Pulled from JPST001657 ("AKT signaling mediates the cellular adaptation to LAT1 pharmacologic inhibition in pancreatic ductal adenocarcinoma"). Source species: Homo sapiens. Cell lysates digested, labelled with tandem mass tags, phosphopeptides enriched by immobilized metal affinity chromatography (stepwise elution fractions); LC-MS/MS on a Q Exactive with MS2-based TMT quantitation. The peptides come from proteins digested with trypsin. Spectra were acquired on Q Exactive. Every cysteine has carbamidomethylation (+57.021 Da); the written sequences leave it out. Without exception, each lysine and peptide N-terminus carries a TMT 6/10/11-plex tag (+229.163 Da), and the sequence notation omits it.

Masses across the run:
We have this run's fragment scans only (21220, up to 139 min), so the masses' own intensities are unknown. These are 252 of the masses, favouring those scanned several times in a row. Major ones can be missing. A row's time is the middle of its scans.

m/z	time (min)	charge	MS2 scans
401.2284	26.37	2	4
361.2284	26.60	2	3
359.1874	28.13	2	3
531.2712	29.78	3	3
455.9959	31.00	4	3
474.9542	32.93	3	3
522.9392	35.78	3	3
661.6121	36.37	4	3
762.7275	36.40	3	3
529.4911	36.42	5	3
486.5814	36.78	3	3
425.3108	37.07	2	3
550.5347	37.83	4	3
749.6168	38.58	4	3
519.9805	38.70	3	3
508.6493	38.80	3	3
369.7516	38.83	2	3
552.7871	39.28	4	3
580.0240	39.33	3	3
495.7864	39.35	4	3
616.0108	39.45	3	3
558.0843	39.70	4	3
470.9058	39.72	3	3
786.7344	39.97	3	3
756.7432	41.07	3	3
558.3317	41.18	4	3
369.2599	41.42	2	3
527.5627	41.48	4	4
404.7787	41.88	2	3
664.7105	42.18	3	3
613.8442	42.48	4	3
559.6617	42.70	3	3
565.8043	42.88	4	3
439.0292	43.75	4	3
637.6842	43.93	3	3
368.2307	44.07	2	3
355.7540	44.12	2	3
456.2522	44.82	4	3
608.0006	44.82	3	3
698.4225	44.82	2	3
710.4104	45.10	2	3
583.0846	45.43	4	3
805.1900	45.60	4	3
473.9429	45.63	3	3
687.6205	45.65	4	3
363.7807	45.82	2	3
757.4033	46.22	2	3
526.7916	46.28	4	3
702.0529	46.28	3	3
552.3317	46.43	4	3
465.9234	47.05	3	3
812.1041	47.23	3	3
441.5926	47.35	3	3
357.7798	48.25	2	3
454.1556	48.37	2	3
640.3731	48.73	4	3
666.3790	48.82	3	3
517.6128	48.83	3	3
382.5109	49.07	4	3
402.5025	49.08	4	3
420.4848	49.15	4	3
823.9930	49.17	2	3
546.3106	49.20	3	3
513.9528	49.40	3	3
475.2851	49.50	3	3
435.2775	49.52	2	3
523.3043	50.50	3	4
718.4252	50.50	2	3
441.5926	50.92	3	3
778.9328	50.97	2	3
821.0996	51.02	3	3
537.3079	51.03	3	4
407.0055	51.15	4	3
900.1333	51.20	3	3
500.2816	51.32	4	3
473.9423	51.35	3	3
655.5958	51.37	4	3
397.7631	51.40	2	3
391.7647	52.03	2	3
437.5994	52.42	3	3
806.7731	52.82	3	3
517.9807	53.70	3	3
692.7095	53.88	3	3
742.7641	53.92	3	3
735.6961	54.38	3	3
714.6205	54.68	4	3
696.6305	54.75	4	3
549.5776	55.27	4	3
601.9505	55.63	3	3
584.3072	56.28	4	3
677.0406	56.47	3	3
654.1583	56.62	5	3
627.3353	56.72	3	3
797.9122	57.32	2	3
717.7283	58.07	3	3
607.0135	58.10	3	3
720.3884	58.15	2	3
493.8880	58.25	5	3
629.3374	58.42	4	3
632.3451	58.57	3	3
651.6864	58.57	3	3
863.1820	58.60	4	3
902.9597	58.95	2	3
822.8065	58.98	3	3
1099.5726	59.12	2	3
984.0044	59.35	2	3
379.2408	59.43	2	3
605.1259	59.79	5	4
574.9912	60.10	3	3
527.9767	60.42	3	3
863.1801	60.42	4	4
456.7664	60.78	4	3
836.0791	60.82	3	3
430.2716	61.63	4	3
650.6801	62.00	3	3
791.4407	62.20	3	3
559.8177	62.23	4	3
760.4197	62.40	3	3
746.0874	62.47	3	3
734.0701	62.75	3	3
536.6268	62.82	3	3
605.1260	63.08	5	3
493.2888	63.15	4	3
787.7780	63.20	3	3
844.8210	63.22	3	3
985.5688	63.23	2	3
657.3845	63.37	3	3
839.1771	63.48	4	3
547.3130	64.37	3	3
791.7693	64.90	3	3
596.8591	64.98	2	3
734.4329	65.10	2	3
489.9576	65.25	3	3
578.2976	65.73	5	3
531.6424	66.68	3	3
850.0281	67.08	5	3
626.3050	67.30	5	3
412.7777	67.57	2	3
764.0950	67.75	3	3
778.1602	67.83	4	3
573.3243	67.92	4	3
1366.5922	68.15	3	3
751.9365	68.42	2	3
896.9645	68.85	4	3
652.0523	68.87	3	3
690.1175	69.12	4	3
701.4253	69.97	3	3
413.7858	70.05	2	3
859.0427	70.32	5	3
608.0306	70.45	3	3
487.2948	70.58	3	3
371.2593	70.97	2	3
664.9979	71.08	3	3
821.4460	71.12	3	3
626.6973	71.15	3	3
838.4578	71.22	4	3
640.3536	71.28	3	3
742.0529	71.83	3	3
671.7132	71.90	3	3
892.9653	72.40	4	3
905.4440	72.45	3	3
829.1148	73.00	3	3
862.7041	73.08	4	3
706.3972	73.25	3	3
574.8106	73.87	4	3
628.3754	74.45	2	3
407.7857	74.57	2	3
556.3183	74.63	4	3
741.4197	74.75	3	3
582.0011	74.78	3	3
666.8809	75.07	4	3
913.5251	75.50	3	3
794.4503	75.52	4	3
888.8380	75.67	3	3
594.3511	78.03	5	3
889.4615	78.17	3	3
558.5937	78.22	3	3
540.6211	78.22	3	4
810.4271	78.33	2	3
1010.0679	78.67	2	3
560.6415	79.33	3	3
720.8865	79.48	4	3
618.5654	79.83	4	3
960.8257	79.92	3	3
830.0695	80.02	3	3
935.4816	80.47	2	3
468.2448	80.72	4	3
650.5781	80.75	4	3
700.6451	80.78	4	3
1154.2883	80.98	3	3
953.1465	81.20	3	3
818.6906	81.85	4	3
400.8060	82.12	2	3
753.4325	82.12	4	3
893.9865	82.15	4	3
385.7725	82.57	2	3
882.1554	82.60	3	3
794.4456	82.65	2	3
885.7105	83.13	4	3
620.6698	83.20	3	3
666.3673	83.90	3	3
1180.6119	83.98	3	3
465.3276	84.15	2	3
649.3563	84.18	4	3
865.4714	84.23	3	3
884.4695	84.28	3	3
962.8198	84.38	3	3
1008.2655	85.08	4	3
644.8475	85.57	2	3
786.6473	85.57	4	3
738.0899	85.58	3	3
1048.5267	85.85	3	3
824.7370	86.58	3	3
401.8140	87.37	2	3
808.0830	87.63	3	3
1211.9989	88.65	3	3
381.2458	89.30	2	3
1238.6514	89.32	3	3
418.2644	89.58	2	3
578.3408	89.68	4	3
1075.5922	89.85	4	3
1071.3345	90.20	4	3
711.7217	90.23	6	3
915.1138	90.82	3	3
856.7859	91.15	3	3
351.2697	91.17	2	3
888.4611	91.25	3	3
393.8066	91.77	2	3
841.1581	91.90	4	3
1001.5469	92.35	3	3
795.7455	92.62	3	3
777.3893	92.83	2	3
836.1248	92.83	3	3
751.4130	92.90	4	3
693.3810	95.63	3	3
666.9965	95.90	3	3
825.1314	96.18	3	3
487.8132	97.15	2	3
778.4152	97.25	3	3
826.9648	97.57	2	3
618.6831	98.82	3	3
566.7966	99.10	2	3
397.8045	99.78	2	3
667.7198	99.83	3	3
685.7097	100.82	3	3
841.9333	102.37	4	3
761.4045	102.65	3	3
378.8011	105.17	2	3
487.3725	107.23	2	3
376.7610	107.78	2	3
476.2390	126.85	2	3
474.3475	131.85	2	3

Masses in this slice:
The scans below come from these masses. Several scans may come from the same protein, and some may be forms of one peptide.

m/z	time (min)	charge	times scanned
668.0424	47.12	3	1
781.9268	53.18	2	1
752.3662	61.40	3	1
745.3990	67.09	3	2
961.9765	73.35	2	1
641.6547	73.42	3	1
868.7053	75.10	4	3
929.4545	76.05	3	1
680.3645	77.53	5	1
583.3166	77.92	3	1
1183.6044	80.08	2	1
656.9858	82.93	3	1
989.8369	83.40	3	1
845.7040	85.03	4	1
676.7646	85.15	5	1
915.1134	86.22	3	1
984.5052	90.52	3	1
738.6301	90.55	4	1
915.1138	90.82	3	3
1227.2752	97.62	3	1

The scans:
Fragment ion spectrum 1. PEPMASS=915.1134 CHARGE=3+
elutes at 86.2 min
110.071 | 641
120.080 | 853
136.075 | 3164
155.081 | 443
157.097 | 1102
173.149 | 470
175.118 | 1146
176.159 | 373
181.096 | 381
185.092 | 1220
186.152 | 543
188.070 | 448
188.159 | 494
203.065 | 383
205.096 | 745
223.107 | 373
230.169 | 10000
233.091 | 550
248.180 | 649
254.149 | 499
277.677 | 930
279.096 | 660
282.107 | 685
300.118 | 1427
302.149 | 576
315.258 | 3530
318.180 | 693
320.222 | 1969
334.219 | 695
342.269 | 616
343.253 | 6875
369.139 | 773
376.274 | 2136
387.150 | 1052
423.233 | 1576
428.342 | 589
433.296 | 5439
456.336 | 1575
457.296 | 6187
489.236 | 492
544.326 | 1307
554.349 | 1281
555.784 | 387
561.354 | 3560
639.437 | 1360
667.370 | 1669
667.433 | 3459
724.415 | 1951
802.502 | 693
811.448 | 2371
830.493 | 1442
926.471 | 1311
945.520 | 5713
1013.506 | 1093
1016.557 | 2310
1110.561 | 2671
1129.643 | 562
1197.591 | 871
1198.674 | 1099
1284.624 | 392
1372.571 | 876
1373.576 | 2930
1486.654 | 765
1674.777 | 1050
Peak identities:
- Y immonium, 136.075
- int. SP-CO, 157.097
- int. SP, 185.092
- int. SD, 203.065
- whole tag, 230.169
- int. YD, 279.096
- int. PSD-H2O, 282.107
- int. PSD, 300.118
- a1, 315.258
- b1, 343.253
- y1, 376.274
- int. SPSD, 387.150
- y2, 433.296
- b2, 457.296
- int. PIYD, 489.236
- y3-NH3, 544.326
- b3, 554.349
- y8²⁺, 555.784
- y3, 561.354
- a4, 639.437
- b4, 667.433
- y4, 724.415
- a5, 802.502
- y5, 811.448
- b5, 830.493
- y6, 926.471
- b6, 945.520
- y7, 1013.506
- b7, 1016.557
- y8, 1110.561
- b8, 1129.643
- y9, 1197.591
- y10, 1284.624
ID: INPIYDALS[Phospho]YSSPSDSYQGK, probability 80%; INPIYDALSY[Phospho]SSPSDSYQGK, probability 15%
The peaks do not settle the modification site.
Source protein: Nectin-2 (NECTIN2, Q92692)

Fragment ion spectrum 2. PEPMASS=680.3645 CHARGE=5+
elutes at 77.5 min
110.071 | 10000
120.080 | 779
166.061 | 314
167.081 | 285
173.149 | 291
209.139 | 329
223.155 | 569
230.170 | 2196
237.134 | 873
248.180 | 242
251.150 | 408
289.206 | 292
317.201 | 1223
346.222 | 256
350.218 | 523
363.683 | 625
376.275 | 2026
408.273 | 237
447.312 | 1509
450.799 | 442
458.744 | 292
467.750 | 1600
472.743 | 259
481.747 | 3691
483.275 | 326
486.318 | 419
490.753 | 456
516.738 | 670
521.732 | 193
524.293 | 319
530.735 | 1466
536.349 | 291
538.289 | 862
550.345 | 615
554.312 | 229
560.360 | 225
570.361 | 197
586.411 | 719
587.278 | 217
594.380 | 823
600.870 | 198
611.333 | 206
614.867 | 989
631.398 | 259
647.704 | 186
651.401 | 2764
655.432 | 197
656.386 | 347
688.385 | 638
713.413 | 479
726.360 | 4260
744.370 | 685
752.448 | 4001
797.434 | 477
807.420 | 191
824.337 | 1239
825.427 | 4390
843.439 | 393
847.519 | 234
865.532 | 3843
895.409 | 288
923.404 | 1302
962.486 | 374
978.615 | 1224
Peak identities:
- H immonium, 110.071
- F immonium, 120.080
- whole tag, 230.170
- y1, 376.275
- b4²⁺, 450.799
- b5²⁺, 486.318
- b6²⁺, 550.345
- y3, 586.411
- b7²⁺, 614.867
- y4-H3PO4, 655.432
- b8²⁺, 688.385
- y15²⁺, 962.486
ID: AKLEAQEM[Oxidation]PSQLFTLGASEHS[Phospho]PLK via the M+2 peak, probability 55%; AKLEAQEM[Oxidation]PSQLFTLGAS[Phospho]EHSPLK via the M+2 peak, probability 10%
The peaks do not settle the modification site.
Source protein: Nectin-2 (NECTIN2, Q92692), if the peptide is right

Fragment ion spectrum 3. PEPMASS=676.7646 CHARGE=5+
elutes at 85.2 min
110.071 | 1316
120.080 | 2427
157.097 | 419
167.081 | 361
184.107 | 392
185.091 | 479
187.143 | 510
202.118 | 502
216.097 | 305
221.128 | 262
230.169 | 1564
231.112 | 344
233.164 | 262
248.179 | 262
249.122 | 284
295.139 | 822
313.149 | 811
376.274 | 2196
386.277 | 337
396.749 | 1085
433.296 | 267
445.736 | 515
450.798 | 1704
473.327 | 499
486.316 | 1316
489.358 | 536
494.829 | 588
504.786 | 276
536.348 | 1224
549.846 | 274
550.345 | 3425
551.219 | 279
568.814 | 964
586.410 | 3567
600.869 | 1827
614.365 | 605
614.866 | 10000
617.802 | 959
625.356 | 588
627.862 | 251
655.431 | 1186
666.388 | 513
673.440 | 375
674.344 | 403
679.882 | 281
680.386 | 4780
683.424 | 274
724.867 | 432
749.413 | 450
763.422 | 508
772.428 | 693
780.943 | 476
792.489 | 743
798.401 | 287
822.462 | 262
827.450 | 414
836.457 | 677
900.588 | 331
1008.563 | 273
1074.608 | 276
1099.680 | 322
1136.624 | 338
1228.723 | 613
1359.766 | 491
Peak identities:
- H immonium, 110.071
- F immonium, 120.080
- int. PS-CO, 157.097
- int. PS-H2O, 167.081
- int. PS, 185.091
- int. SQ, 216.097
- int. FT-CO, 221.128
- whole tag, 230.169
- int. FT-H2O, 231.112
- int. FT, 249.122
- int. PSQ-H2O, 295.139
- int. PSQ, 313.149
- y1, 376.274
- b3²⁺, 386.277
- y5-H3PO4²⁺, 396.749
- y5²⁺, 445.736
- b4²⁺, 450.798
- b5²⁺, 486.316
- y2, 489.358
- y7-H3PO4²⁺, 504.786
- b6²⁺, 550.345
- y9-H3PO4²⁺, 568.814
- y3, 586.410
- b7²⁺, 614.866
- y9²⁺, 617.802
- y10-H3PO4²⁺, 625.356
- y4-H3PO4, 655.431
- y10²⁺, 674.344
- b8²⁺, 680.386
- y11²⁺, 724.867
- y12-H3PO4²⁺, 749.413
- b10-H2O²⁺, 763.422
- b10²⁺, 772.428
- y5-H3PO4, 792.489
- y12²⁺, 798.401
- b11-H2O²⁺, 827.450
- b11²⁺, 836.457
- b4, 900.588
- y7-H3PO4, 1008.563
- b6, 1099.680
- y9-H3PO4, 1136.624
- b7, 1228.723
- b8, 1359.766
ID: AKLEAQEMPSQLFTLGASEHS[Phospho]PLK, probability 99%
Source protein: Nectin-2 (NECTIN2, Q92692)

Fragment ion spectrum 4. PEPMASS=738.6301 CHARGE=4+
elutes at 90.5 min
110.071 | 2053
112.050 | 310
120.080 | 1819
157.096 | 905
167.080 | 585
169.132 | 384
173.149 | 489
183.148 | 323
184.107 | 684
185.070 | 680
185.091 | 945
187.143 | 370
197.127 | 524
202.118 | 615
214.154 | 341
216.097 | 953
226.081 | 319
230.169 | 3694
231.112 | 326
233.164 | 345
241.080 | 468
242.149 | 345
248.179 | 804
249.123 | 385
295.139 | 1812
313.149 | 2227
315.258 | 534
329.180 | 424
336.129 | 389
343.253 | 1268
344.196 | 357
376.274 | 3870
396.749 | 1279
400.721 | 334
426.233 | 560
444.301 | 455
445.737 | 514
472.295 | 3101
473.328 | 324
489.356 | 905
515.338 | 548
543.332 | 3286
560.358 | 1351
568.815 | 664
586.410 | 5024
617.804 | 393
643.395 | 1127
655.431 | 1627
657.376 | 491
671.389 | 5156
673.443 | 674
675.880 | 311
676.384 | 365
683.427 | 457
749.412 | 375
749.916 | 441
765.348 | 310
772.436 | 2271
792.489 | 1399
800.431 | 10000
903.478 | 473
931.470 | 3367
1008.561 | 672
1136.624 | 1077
Relative to scan 3, this peptide measures about 428.30 Da lighter. The peaks in common include that scan's y1, y2, y3, y5²⁺ and y9²⁺. Moved by the same mass: scan 3's b4 to 472.295 (b2 here), b6 to 671.389 (b4 here), b7 to 800.431 (b5 here), b8 to 931.470 (b6 here).
Peak identities:
- H immonium, 110.071
- F immonium, 120.080
- int. PS-CO, 157.096
- int. PS-H2O, 167.080
- int. PS, 185.091
- int. QL-CO, 214.154
- int. SQ, 216.097
- whole tag, 230.169
- int. FT-H2O, 231.112
- int. QL, 242.149
- int. FT, 249.123
- int. PSQ-H2O, 295.139
- int. PSQ, 313.149
- a1, 315.258
- int. SQL, 329.180
- b1, 343.253
- y1, 376.274
- y5-H3PO4²⁺, 396.749
- int. PSQL, 426.233
- a2, 444.301
- y5²⁺, 445.737
- b2, 472.295
- y2, 489.356
- a3, 515.338
- b3, 543.332
- y9-H3PO4²⁺, 568.815
- y3, 586.410
- y9²⁺, 617.804
- a4, 643.395
- y4-H3PO4, 655.431
- b4, 671.389
- y11-H3PO4²⁺, 675.880
- y11-H3PO4²⁺ iso1, 676.384
- y12-H3PO4²⁺, 749.412
- y12-H3PO4²⁺ iso1, 749.916
- a5, 772.436
- y5-H3PO4, 792.489
- b5, 800.431
- a6, 903.478
- b6, 931.470
- y7-H3PO4, 1008.561
- y9-H3PO4, 1136.624
ID: LEAQEMPSQLFTLGASEHS[Phospho]PLK, probability 99%
Source protein: Nectin-2 (NECTIN2, Q92692)

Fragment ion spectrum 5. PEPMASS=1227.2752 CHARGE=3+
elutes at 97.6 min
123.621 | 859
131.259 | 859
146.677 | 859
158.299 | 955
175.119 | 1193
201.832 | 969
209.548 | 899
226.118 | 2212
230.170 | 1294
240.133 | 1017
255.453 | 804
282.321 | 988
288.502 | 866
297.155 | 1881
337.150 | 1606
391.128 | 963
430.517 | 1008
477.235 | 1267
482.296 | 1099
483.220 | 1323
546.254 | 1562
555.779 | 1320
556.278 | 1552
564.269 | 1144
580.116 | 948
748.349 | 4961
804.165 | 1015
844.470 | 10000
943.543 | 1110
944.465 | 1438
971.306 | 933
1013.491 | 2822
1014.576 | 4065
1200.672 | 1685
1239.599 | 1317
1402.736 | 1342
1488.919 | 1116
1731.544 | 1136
Peak identities: nothing assigned
ID: not identified

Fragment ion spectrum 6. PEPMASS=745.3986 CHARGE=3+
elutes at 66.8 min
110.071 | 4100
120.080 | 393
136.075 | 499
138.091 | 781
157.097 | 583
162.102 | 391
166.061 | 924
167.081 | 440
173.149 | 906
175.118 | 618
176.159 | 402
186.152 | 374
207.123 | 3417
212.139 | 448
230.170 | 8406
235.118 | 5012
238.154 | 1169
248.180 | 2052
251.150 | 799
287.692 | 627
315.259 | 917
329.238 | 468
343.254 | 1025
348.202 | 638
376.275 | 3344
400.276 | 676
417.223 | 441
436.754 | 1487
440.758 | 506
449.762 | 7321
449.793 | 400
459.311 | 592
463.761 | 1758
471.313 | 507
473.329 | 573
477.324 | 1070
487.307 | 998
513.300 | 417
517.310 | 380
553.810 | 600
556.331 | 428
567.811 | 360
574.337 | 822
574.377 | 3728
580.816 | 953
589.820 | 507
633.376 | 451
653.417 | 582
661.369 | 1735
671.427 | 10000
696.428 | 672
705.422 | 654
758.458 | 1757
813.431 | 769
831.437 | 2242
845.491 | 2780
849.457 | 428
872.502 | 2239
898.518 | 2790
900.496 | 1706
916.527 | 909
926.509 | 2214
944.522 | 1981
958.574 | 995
Peak identities:
- H immonium, 110.071
- int. PH-CO, 207.123
- whole tag, 230.170
- int. PH, 235.118
- int. HL, 251.150
- y3²⁺, 287.692
- a1, 315.259
- b1, 343.254
- int. IPH, 348.202
- y1, 376.275
- b2, 400.276
- a3, 459.311
- y2, 477.324
- b3, 487.307
- b4-H2O, 556.331
- b4, 574.337
- y3, 574.377
- b10-H3PO4²⁺, 589.820
- a5, 633.376
- y4-H2O, 653.417
- b5, 661.369
- y4, 671.427
- y5, 758.458
- b7-H3PO4, 831.437
- y6, 845.491
- b8-H3PO4, 944.522
- y7, 958.574
ID: LGSSSTS[Phospho]IPHLSSPPTK, probability 70%; LGSSST[Phospho]SIPHLSSPPTK, probability 30%
The peaks do not settle the modification site.
Source protein: Transient receptor potential cation channel subfamily M member 7 (TRPM7, Q96QT4)

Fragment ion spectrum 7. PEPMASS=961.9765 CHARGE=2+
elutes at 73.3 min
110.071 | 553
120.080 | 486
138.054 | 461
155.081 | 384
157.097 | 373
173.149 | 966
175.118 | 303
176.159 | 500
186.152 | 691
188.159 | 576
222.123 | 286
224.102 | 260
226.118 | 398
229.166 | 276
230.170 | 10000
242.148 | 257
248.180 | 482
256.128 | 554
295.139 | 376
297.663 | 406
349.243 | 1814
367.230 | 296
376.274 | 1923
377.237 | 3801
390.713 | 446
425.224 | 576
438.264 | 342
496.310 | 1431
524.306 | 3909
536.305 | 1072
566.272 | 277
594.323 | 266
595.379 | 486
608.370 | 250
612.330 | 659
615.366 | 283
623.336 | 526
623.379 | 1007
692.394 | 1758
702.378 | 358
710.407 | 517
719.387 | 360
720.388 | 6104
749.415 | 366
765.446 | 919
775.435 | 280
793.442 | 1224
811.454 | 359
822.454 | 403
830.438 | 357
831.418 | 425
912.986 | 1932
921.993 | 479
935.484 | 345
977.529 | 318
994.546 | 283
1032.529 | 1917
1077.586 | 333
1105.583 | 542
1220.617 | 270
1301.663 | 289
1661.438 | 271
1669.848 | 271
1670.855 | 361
Peak identities:
- F immonium, 120.080
- int. QP, 226.118
- whole tag, 230.170
- a1, 349.243
- y1, 376.274
- b1, 377.237
- a2, 496.310
- b2, 524.306
- y2, 536.305
- a3, 595.379
- y3, 623.336
- b3, 623.379
- b4-H2O, 692.394
- y4-H2O, 702.378
- b4, 710.407
- y4, 720.388
- b5-H3PO4, 793.442
- y5-H2O, 830.438
- y5-NH3, 831.418
- prec-H3PO4²⁺, 912.986
- y6, 935.484
- b7-H3PO4, 977.529
- y7, 1032.529
- b8-H3PO4, 1105.583
- y10-H3PO4, 1301.663
ID: FFVST[Phospho]PSQPSCK, probability 95%
Source protein: Transient receptor potential cation channel subfamily M member 7 (TRPM7, Q96QT4)

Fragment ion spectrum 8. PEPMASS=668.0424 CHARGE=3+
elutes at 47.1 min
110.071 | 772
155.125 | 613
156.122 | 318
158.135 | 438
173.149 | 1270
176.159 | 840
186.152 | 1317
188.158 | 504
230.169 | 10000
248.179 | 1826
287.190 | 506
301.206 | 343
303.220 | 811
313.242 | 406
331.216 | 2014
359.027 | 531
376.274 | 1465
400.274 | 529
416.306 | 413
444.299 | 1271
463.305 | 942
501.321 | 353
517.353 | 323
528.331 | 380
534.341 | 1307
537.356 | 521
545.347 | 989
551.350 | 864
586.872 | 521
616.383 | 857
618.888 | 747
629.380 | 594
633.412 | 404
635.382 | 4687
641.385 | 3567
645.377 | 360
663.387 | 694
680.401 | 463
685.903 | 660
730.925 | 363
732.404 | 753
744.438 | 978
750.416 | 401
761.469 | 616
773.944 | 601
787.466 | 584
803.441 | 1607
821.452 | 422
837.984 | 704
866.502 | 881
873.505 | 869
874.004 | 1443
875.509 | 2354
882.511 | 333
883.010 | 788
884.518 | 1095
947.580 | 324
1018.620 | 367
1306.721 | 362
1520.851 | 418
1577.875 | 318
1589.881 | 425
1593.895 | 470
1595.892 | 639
Peak identities:
- whole tag, 230.169
- a1, 303.220
- b1, 331.216
- y1, 376.274
- a2, 416.306
- b2, 444.299
- y2, 463.305
- a3, 517.353
- y3, 534.341
- b3, 545.347
- b6²⁺, 551.350
- b7²⁺, 586.872
- b4, 616.383
- prec-H3PO4³⁺, 635.382
- y4-H2O, 645.377
- y4, 663.387
- y9-H3PO4²⁺, 680.401
- b9-H3PO4²⁺, 685.903
- y10-H3PO4²⁺, 730.925
- y5-H3PO4, 732.404
- b5, 744.438
- y11-H3PO4²⁺, 787.466
- y6-H3PO4, 803.441
ID: TLTAQKAS[Phospho]EASK, probability 99%
Source protein: Transient receptor potential cation channel subfamily M member 7 (TRPM7, Q96QT4)

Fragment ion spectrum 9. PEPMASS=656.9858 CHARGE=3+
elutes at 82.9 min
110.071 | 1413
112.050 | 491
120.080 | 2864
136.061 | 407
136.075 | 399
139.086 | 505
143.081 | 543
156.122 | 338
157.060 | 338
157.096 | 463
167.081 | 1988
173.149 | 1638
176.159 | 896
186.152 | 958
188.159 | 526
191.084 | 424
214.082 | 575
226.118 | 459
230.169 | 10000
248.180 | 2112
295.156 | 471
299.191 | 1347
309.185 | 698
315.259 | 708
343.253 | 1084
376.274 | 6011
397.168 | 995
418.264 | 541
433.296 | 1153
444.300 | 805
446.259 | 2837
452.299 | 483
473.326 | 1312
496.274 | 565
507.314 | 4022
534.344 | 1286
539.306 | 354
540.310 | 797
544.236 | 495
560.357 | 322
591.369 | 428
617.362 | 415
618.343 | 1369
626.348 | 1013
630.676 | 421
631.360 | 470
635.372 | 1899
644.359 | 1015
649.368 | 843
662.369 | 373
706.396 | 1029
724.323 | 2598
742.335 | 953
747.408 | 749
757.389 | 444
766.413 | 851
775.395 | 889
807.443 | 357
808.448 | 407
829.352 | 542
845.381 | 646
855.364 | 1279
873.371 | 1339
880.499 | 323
Peak identities:
- F immonium, 120.080
- whole tag, 230.169
- y1, 376.274
- b1, 397.168
- b2-H3PO4, 446.259
- y2, 507.314
- b2, 544.236
- y3-H2O, 617.362
- y3-NH3, 618.343
- y3, 635.372
- b4-H3PO4, 644.359
- b4-H2O, 724.323
- b4, 742.335
- y4, 766.413
- b5-H3PO4, 775.395
- a5, 845.381
- b5-H2O, 855.364
- b5, 873.371
ID: S[Phospho]FPTMVGSSMQMK, probability 99%
Source protein: Trafficking kinesin-binding protein 1 (TRAK1, Q9UPV9)

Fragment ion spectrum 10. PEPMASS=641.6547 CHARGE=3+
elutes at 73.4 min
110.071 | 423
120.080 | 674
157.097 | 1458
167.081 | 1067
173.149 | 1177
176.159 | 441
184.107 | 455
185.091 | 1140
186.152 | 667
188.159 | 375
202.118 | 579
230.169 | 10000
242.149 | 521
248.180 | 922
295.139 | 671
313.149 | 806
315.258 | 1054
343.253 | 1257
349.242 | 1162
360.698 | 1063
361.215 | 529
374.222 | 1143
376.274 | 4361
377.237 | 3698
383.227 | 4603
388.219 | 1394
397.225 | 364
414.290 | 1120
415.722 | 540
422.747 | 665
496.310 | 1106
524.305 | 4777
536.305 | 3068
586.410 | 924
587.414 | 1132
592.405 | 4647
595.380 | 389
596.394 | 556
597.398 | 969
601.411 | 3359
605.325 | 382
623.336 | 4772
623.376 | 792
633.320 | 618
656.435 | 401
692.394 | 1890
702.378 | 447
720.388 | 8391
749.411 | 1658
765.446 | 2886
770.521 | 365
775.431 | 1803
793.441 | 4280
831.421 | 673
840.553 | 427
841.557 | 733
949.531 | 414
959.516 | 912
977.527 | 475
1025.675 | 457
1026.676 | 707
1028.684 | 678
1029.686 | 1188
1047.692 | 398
The same neutral mass as scan 7, in a different charge state and at about the same time. A modification may sit on another residue here, which would move the fragments between the two sites. Shared peaks include scan 7's b1, b2, b3, y1, y2, y3 and y4.
Peak identities:
- F immonium, 120.080
- int. PS-CO, 157.097
- int. PS-H2O, 167.081
- int. PS, 185.091
- whole tag, 230.169
- int. PSQ-H2O, 295.139
- int. PSQ, 313.149
- a1, 349.242
- y4²⁺, 360.698
- y1, 376.274
- b1, 377.237
- y5-H2O²⁺, 415.722
- a2, 496.310
- b2, 524.305
- y2, 536.305
- a3, 595.380
- y3-H2O, 605.325
- y3, 623.336
- b3, 623.376
- b4-H3PO4, 692.394
- y4-H2O, 702.378
- y4, 720.388
- b5-H3PO4, 793.441
- y5-NH3, 831.421
- b7-H3PO4, 977.527
ID: FFVS[Phospho]TPSQPSCK, probability 60%; FFVST[Phospho]PSQPSCK, probability 35%
The peaks do not settle the modification site.
Source protein: Transient receptor potential cation channel subfamily M member 7 (TRPM7, Q96QT4)

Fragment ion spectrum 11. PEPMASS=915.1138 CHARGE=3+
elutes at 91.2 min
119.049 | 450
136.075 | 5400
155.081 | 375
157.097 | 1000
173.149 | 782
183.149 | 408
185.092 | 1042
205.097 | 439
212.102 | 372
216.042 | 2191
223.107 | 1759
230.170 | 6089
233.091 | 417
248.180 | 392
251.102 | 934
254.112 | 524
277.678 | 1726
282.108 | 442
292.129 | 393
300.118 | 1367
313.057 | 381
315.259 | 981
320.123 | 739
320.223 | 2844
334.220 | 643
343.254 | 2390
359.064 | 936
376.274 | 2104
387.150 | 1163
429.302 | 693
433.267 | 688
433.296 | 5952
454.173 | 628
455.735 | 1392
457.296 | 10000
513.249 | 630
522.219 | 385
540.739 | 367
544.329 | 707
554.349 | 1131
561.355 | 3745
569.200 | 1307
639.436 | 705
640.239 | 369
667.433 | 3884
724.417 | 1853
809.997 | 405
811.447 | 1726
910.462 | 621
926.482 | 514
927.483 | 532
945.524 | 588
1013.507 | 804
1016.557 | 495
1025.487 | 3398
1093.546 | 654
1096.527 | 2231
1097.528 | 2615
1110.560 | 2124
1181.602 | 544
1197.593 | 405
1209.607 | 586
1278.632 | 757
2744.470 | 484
Peak identities:
- Y immonium, 136.075
- int. SP-CO, 157.097
- int. SP, 185.092
- int. NP, 212.102
- Y(ph) immonium, 216.042
- int. SY-CO, 223.107
- whole tag, 230.170
- int. SY-H2O, 233.091
- int. SY, 251.102
- int. PSD-H2O, 282.108
- int. YQ, 292.129
- int. PSD, 300.118
- a1, 315.259
- b1, 343.254
- int. Y[Phospho]D, 359.064
- y1, 376.274
- int. SPSD, 387.150
- a2, 429.302
- y2, 433.296
- int. PIY[Phospho], 454.173
- b2, 457.296
- y3-NH3, 544.329
- b3, 554.349
- y3, 561.355
- int. PIY[Phospho]D, 569.200
- a4, 639.436
- int. PIY[Phospho]DA, 640.239
- b4, 667.433
- y4, 724.417
- y5, 811.447
- b5, 910.462
- y6, 926.482
- y6 iso1, 927.483
- y7, 1013.507
- b6, 1025.487
- b7, 1096.527
- b7 iso1, 1097.528
- y8, 1110.560
- y9, 1197.593
- b8, 1209.607
- b9-H2O, 1278.632
ID: INPIY[Phospho]DALSYSSPSDSYQGK, probability 99%
Source protein: Nectin-2 (NECTIN2, Q92692)

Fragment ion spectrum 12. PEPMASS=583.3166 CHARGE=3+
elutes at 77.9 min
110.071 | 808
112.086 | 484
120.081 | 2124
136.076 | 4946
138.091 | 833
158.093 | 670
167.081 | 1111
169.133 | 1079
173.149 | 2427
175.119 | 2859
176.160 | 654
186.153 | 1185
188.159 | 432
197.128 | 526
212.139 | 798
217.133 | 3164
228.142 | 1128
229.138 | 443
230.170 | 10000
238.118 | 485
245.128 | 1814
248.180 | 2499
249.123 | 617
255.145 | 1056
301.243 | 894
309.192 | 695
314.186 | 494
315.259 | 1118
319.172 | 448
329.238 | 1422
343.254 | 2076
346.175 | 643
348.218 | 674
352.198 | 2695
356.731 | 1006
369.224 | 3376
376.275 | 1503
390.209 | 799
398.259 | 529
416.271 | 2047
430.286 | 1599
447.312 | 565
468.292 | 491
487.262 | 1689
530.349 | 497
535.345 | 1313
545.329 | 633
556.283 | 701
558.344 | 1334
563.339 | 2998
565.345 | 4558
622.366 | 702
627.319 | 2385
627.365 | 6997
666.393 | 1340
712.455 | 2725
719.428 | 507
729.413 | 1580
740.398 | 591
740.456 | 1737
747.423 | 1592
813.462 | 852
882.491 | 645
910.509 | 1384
Peak identities:
- R-NH3 immonium, 112.086
- F immonium, 120.081
- y1-NH3, 158.093
- y1, 175.119
- whole tag, 230.170
- y2-NH3, 255.145
- a1, 315.259
- b1, 343.254
- int. PFT, 346.175
- y3-NH3, 352.198
- y3, 369.224
- b2, 430.286
- y4, 468.292
- a3, 530.349
- b3, 558.344
- y5, 565.345
- b4-H3PO4, 627.365
- y6, 666.393
- b5-H3PO4, 740.456
- y7, 813.462
- y8, 910.509
ID: LSQS[Phospho]IPFTPVPPR, probability 99%
Source protein: Transient receptor potential cation channel subfamily M member 7 (TRPM7, Q96QT4)

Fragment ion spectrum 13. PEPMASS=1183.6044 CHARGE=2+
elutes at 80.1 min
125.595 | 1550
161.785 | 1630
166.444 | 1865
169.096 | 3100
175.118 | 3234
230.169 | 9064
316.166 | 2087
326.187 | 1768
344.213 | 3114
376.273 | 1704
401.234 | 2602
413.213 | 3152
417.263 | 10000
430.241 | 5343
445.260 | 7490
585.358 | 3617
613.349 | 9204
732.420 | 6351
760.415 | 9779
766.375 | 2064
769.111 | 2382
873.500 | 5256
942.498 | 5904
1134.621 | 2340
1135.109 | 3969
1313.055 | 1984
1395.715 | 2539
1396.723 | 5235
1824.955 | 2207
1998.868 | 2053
Peak identities:
- int. PA, 169.096
- y1, 175.118
- whole tag, 230.169
- int. PAF, 316.166
- b2, 344.213
- y4-NH3, 413.213
- a3, 417.263
- y4, 430.241
- b3, 445.260
- a5, 585.358
- b5, 613.349
- a6, 732.420
- b6, 760.415
- b7, 873.500
- y9, 942.498
- y14-H3PO4, 1395.715
ID: GGTPAFLPSSLS[Phospho]PQSSLPASR, probability 60%; GGTPAFLPSS[Phospho]LSPQSSLPASR, probability 15%; GGTPAFLPS[Phospho]SLSPQSSLPASR, probability 15%
The peaks do not settle the modification site.
Source protein: PDZ and LIM domain protein 2 (PDLIM2, Q96JY6)

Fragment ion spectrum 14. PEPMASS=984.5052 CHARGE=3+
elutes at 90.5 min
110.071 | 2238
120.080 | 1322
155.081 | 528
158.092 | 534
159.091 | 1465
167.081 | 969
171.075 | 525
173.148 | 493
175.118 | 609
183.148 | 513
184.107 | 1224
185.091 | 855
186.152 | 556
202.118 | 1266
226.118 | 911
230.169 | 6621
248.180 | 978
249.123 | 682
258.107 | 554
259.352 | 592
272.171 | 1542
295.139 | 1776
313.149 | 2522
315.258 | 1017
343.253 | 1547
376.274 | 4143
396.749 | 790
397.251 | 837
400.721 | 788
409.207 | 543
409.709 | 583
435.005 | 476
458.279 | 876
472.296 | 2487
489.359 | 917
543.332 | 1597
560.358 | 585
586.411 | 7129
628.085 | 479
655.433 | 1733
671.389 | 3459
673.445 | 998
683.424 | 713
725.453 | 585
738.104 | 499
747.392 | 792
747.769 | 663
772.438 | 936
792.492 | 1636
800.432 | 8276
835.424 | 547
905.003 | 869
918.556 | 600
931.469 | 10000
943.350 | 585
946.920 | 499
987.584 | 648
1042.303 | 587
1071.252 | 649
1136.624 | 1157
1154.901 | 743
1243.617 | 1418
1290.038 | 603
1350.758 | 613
The same neutral mass as scan 4, at another charge and at about the same time. The peaks in common include that scan's b2, b3, b4, b5, b6, y1, y2 and y3.
Peak identities:
- H immonium, 110.071
- F immonium, 120.080
- int. PS-H2O, 167.081
- int. PS, 185.091
- whole tag, 230.169
- int. FT, 249.123
- int. QE, 258.107
- int. PSQ-H2O, 295.139
- int. PSQ, 313.149
- a1, 315.258
- b1, 343.253
- y1, 376.274
- y5-H3PO4²⁺, 396.749
- b2, 472.296
- y2, 489.359
- b3, 543.332
- y3, 586.411
- y4-H3PO4, 655.433
- b4, 671.389
- a5, 772.438
- y5-H3PO4, 792.492
- b5, 800.432
- b6, 931.469
- y9-H3PO4, 1136.624
- b9, 1243.617
- y11-H3PO4, 1350.758
ID: LEAQEMPSQLFTLGASEHS[Phospho]PLK, probability 98%
Source protein: Nectin-2 (NECTIN2, Q92692)

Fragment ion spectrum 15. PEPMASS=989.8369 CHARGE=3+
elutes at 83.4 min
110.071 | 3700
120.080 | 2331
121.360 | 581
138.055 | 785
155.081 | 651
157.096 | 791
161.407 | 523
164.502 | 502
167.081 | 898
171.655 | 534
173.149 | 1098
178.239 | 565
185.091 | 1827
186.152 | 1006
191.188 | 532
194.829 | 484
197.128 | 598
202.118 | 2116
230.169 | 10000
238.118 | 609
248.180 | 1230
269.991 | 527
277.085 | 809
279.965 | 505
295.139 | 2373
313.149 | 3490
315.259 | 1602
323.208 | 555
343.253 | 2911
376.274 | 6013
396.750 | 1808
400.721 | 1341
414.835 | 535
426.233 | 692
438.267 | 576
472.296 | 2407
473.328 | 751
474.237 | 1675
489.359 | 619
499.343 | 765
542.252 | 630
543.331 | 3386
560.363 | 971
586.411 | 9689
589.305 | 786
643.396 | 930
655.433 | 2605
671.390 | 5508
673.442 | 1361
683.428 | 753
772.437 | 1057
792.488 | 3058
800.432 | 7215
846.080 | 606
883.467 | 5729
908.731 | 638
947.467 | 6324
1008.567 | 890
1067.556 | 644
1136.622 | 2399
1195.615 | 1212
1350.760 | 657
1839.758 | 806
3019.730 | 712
Against scan 14, this peptide measures about 16.00 Da heavier. Recurring here: scan 14's b1, b2, b3, b4, b5, y1, y2 and y3. Shifted by that mass: scan 14's b6 to 947.467.
Peak identities:
- H immonium, 110.071
- F immonium, 120.080
- int. PS-CO, 157.096
- int. PS-H2O, 167.081
- int. PS, 185.091
- whole tag, 230.169
- int. EM[Oxidation], 277.085
- int. PSQ-H2O, 295.139
- int. PSQ, 313.149
- a1, 315.259
- b1, 343.253
- y1, 376.274
- y5-H3PO4²⁺, 396.750
- int. PSQL, 426.233
- b2, 472.296
- y2, 489.359
- b3, 543.331
- y3, 586.411
- a4, 643.396
- y4-H3PO4, 655.433
- b4, 671.390
- a5, 772.437
- y5-H3PO4, 792.488
- b5, 800.432
- b6-CH4SO, 883.467
- b6, 947.467
- y7-H3PO4, 1008.567
- b8-CH4SO, 1067.556
- y9-H3PO4, 1136.622
- b9-CH4SO, 1195.615
- y11-H3PO4, 1350.760
ID: LEAQEM[Oxidation]PSQLFTLGASEHS[Phospho]PLK, probability 98%
Source protein: Nectin-2 (NECTIN2, Q92692)

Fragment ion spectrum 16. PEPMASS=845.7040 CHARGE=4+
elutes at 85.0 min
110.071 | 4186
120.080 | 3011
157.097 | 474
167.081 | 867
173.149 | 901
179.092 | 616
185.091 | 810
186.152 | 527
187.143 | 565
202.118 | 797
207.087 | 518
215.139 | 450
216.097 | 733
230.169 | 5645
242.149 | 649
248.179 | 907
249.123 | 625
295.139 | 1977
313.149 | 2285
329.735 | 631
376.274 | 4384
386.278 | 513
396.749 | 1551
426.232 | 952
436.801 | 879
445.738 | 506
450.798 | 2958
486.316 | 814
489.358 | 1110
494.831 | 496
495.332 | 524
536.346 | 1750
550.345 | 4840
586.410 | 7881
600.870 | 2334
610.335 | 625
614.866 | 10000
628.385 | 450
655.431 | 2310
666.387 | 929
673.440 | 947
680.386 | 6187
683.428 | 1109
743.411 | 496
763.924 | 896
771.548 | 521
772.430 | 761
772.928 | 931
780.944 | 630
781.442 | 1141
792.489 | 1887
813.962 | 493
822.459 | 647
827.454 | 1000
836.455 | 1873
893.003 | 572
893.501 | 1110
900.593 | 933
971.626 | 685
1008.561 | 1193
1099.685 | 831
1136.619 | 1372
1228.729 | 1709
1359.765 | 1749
The same neutral mass as scan 3, in a different charge state and at about the same time. Recurring here: that scan's b8, b8²⁺, b10²⁺, b11²⁺, y1, y2, y3 and y5²⁺.
Peak identities:
- H immonium, 110.071
- F immonium, 120.080
- int. PS-CO, 157.097
- int. PS-H2O, 167.081
- int. PS, 185.091
- int. TL-CO, 187.143
- int. TL, 215.139
- int. SQ, 216.097
- whole tag, 230.169
- int. QL, 242.149
- int. FT, 249.123
- int. PSQ-H2O, 295.139
- int. PSQ, 313.149
- b2²⁺, 329.735
- y1, 376.274
- b3²⁺, 386.278
- y5-H3PO4²⁺, 396.749
- int. PSQL, 426.232
- y5²⁺, 445.738
- b4²⁺, 450.798
- b5²⁺, 486.316
- y2, 489.358
- b6²⁺, 550.345
- y3, 586.410
- b7²⁺, 614.866
- y4-H3PO4, 655.431
- b8²⁺, 680.386
- b3, 771.548
- b10²⁺, 772.430
- b10²⁺ iso1, 772.928
- y5-H3PO4, 792.489
- b11-H2O²⁺, 827.454
- b11²⁺, 836.455
- b12²⁺, 893.003
- b12²⁺ iso1, 893.501
- b4, 900.593
- b5, 971.626
- y7-H3PO4, 1008.561
- b6, 1099.685
- y9-H3PO4, 1136.619
- b7, 1228.729
- b8, 1359.765
ID: AKLEAQEMPSQLFTLGASEHS[Phospho]PLK, probability 99%
Source protein: Nectin-2 (NECTIN2, Q92692)

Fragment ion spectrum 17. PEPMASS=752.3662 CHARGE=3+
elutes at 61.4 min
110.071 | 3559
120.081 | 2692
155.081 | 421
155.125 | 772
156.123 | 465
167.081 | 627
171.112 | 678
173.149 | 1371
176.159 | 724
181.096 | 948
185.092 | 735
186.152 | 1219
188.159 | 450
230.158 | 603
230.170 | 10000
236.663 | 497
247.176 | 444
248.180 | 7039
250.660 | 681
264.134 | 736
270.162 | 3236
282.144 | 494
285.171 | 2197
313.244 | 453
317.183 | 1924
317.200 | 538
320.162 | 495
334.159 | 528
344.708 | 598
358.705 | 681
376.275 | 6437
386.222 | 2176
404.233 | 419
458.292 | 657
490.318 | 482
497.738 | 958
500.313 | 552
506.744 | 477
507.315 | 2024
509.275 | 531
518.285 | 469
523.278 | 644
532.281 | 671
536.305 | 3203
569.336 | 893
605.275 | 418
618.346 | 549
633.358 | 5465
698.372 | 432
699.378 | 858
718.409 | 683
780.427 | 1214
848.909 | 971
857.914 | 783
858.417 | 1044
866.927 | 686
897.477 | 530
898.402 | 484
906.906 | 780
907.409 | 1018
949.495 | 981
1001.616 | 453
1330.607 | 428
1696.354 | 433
Peak identities:
- F immonium, 120.081
- whole tag, 230.170
- b2²⁺, 250.660
- b3-H3PO4²⁺, 285.171
- b3²⁺, 334.159
- b4-H3PO4²⁺, 358.705
- y1, 376.275
- b6-H2O²⁺, 497.738
- b2, 500.313
- b6²⁺, 506.744
- y2, 507.315
- b7-H3PO4²⁺, 523.278
- b3-H3PO4, 569.336
- y3-NH3, 618.346
- y4-CH4SO, 718.409
- y7-CH4SO, 949.495
ID: NRS[Phospho]FPTMVGSSM[Oxidation]QMK, probability 25%
Source protein: Trafficking kinesin-binding protein 1 (TRAK1, Q9UPV9), if the peptide is right

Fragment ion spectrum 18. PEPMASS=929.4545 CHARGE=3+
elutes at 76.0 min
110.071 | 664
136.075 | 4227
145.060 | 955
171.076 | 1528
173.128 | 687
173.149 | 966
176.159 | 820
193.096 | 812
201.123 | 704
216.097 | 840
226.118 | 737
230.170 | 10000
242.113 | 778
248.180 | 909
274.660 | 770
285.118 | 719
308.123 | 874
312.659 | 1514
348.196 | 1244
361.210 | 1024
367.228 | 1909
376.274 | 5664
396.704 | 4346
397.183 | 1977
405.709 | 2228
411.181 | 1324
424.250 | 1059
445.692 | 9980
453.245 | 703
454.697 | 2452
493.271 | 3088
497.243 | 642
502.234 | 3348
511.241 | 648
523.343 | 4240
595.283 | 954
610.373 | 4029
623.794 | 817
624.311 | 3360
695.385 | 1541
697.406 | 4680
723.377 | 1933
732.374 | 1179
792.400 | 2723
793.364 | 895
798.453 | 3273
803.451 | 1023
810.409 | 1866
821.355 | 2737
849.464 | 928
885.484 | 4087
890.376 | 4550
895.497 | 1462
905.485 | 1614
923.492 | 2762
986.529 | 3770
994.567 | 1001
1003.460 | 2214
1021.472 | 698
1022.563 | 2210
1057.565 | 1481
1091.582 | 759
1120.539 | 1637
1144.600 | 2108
Peak identities:
- H immonium, 110.071
- Y immonium, 136.075
- int. SG, 145.060
- int. SL-CO, 173.128
- int. SL, 201.123
- int. SGA, 216.097
- whole tag, 230.170
- int. SGY, 308.123
- b4-H3PO4²⁺, 312.659
- b1, 367.228
- y1, 376.274
- b6-H3PO4²⁺, 405.709
- b5²⁺, 411.181
- b2, 424.250
- b6-H2O²⁺, 445.692
- b6²⁺, 454.697
- b3-H3PO4, 493.271
- b7-H2O²⁺, 502.234
- b7²⁺, 511.241
- y2, 523.343
- b9-H2O²⁺, 595.283
- y3, 610.373
- b10-H2O²⁺, 623.794
- b4-H3PO4, 624.311
- y4, 697.406
- b5-H3PO4, 723.377
- a5, 793.364
- y5, 798.453
- b6-H3PO4, 810.409
- b5, 821.355
- y6, 885.484
- b6-H2O, 890.376
- b7-H3PO4, 923.492
- y7, 986.529
- b7-H2O, 1003.460
- b7, 1021.472
- b8-H3PO4, 1022.563
- y8, 1057.565
- b8, 1120.539
- y9, 1144.600
ID: HGS[Phospho]MVSLVSGASGYSATSTSSFK, probability 99%
Source protein: Ceramide transfer protein (CERT1, Q9Y5P4)

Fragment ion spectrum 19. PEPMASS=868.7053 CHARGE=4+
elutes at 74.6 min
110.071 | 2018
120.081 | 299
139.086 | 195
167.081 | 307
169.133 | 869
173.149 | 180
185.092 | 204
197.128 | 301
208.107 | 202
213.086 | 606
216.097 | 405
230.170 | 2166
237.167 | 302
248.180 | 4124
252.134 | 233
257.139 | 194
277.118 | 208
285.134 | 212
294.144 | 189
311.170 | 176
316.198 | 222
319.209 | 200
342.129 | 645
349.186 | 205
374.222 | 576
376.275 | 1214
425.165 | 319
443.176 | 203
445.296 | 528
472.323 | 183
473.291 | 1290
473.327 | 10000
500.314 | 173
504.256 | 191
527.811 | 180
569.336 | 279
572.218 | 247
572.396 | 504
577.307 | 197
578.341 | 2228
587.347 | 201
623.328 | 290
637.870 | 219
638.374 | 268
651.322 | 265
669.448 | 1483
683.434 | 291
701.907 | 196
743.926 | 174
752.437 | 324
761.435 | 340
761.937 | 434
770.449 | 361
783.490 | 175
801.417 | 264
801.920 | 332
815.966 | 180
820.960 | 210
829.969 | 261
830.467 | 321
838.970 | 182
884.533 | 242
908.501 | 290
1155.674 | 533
Peak identities: nothing assigned
ID: no confident match

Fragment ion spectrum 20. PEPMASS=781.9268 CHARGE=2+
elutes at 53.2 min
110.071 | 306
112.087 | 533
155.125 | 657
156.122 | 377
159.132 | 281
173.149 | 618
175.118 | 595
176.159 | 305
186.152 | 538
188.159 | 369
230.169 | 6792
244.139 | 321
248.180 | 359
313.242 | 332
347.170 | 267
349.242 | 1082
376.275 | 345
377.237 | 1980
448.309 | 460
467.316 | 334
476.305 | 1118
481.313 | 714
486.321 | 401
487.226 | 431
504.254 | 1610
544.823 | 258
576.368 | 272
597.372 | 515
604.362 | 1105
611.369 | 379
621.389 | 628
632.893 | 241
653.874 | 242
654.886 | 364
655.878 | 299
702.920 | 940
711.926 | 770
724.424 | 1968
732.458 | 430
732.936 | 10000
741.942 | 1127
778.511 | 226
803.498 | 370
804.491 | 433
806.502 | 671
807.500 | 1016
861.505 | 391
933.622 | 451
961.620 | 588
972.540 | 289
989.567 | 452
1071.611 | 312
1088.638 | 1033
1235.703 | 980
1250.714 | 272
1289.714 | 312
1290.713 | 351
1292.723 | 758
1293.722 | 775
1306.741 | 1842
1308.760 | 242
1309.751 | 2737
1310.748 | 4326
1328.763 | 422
Peak identities:
- R-NH3 immonium, 112.087
- y1, 175.118
- whole tag, 230.169
- y2-H3PO4, 244.139
- a1, 349.242
- b1, 377.237
- a2, 448.309
- b2, 476.305
- b4²⁺, 481.313
- y4-H3PO4, 504.254
- y7-H3PO4²⁺, 544.823
- a3, 576.368
- b3, 604.362
- b6²⁺, 611.369
- prec-H3PO4²⁺, 732.936
- y5-H3PO4, 861.505
- a4, 933.622
- b4, 961.620
- y6-H3PO4, 989.567
- y7-H3PO4, 1088.638
ID: FVQKPYS[Phospho]R, probability 99%
Source protein: Ceramide transfer protein (CERT1, Q9Y5P4)

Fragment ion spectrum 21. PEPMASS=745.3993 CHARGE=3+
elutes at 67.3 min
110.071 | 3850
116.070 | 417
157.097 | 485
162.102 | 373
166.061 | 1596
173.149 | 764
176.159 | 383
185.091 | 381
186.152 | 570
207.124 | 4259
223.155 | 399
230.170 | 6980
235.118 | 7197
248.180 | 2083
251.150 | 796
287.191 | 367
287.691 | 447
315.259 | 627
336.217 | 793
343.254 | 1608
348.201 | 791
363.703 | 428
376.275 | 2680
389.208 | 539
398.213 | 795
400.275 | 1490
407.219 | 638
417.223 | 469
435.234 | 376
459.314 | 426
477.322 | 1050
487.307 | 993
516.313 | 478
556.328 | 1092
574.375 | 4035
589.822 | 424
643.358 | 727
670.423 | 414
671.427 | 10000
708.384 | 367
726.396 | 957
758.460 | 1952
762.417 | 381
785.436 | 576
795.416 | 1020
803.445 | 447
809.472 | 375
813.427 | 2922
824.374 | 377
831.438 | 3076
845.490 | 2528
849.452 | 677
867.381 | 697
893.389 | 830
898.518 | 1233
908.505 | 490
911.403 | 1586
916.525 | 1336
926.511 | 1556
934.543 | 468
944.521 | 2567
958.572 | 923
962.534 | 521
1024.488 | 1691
Peak identities:
- H immonium, 110.071
- int. SP-CO, 157.097
- int. SP, 185.091
- int. PH-CO, 207.124
- int. HL-CO, 223.155
- whole tag, 230.170
- int. PH, 235.118
- int. HL, 251.150
- y3²⁺, 287.691
- a1, 315.259
- y4²⁺, 336.217
- b1, 343.254
- int. IPH, 348.201
- y1, 376.275
- b2, 400.275
- int. SIPH, 435.234
- a3, 459.314
- y2, 477.322
- b3, 487.307
- b4-H3PO4, 556.328
- y3, 574.375
- b10-H3PO4²⁺, 589.822
- b5-H3PO4, 643.358
- y4, 671.427
- y5, 758.460
- b6-H2O, 824.374
- b7-H3PO4, 831.438
- y6, 845.490
- b7-H2O, 911.403
- b8-H3PO4, 944.521
- y7, 958.572
- b8-H2O, 1024.488
ID: LGSS[Phospho]STSIPHLSSPPTK, probability 60%; LGSSS[Phospho]TSIPHLSSPPTK, probability 25%; LGSSST[Phospho]SIPHLSSPPTK, probability 5%; LGSSSTS[Phospho]IPHLSSPPTK, probability 5%
The peaks do not settle the modification site.
Source protein: Transient receptor potential cation channel subfamily M member 7 (TRPM7, Q96QT4)

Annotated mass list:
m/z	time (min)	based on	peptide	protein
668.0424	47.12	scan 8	TLTAQKAS[Phospho]EASK	TRPM7
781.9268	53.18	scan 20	FVQKPYS[Phospho]R	CERT1
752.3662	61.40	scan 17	NRS[Phospho]FPTMVGSSM[Oxidation]QMK (only a guess)	TRAK1, if the peptide is right
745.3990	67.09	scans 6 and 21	LGSSSTS[Phospho]IPHLSSPPTK (site uncertain)	TRPM7
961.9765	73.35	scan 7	FFVST[Phospho]PSQPSCK	TRPM7
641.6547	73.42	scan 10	FFVS[Phospho]TPSQPSCK (site uncertain)	TRPM7
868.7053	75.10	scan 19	unknown	-
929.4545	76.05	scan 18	HGS[Phospho]MVSLVSGASGYSATSTSSFK	CERT1
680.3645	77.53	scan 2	AKLEAQEM[Oxidation]PSQLFTLGASEHS[Phospho]PLK via the M+2 peak (uncertain)	NECTIN2, if the peptide is right
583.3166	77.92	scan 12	LSQS[Phospho]IPFTPVPPR	TRPM7
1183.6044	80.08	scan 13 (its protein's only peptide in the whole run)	GGTPAFLPSSLS[Phospho]PQSSLPASR (site uncertain)	PDLIM2 (rests on one peptide)
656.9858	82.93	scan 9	S[Phospho]FPTMVGSSMQMK	TRAK1
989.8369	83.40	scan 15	LEAQEM[Oxidation]PSQLFTLGASEHS[Phospho]PLK	NECTIN2
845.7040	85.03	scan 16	AKLEAQEMPSQLFTLGASEHS[Phospho]PLK	NECTIN2
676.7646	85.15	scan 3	AKLEAQEMPSQLFTLGASEHS[Phospho]PLK	NECTIN2
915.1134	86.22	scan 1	INPIYDALS[Phospho]YSSPSDSYQGK (site uncertain)	NECTIN2
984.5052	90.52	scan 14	LEAQEMPSQLFTLGASEHS[Phospho]PLK	NECTIN2
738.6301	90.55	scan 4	LEAQEMPSQLFTLGASEHS[Phospho]PLK	NECTIN2
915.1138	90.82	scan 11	INPIY[Phospho]DALSYSSPSDSYQGK	NECTIN2
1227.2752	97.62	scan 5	unknown	-

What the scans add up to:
- Scans 1, 3, 4, 11, 14, 15 and 16: 3 peptides of Nectin-2 (NECTIN2, Q92692). These scans cover residues 413-436 and 509-528 of its 538 residues. Scan 2 may belong here too.
- Scans 6, 7, 8, 10, 12 and 21: 4 peptides of Transient receptor potential cation channel subfamily M member 7 (TRPM7, Q96QT4). These scans cover residues 1248-1259, 1384-1412 and 1566-1578 of its 1865 residues.
- Scans 18 and 20: 2 peptides of Ceramide transfer protein (CERT1, Q9Y5P4). These scans cover residues 130-152 and 367-374 of its 624 residues.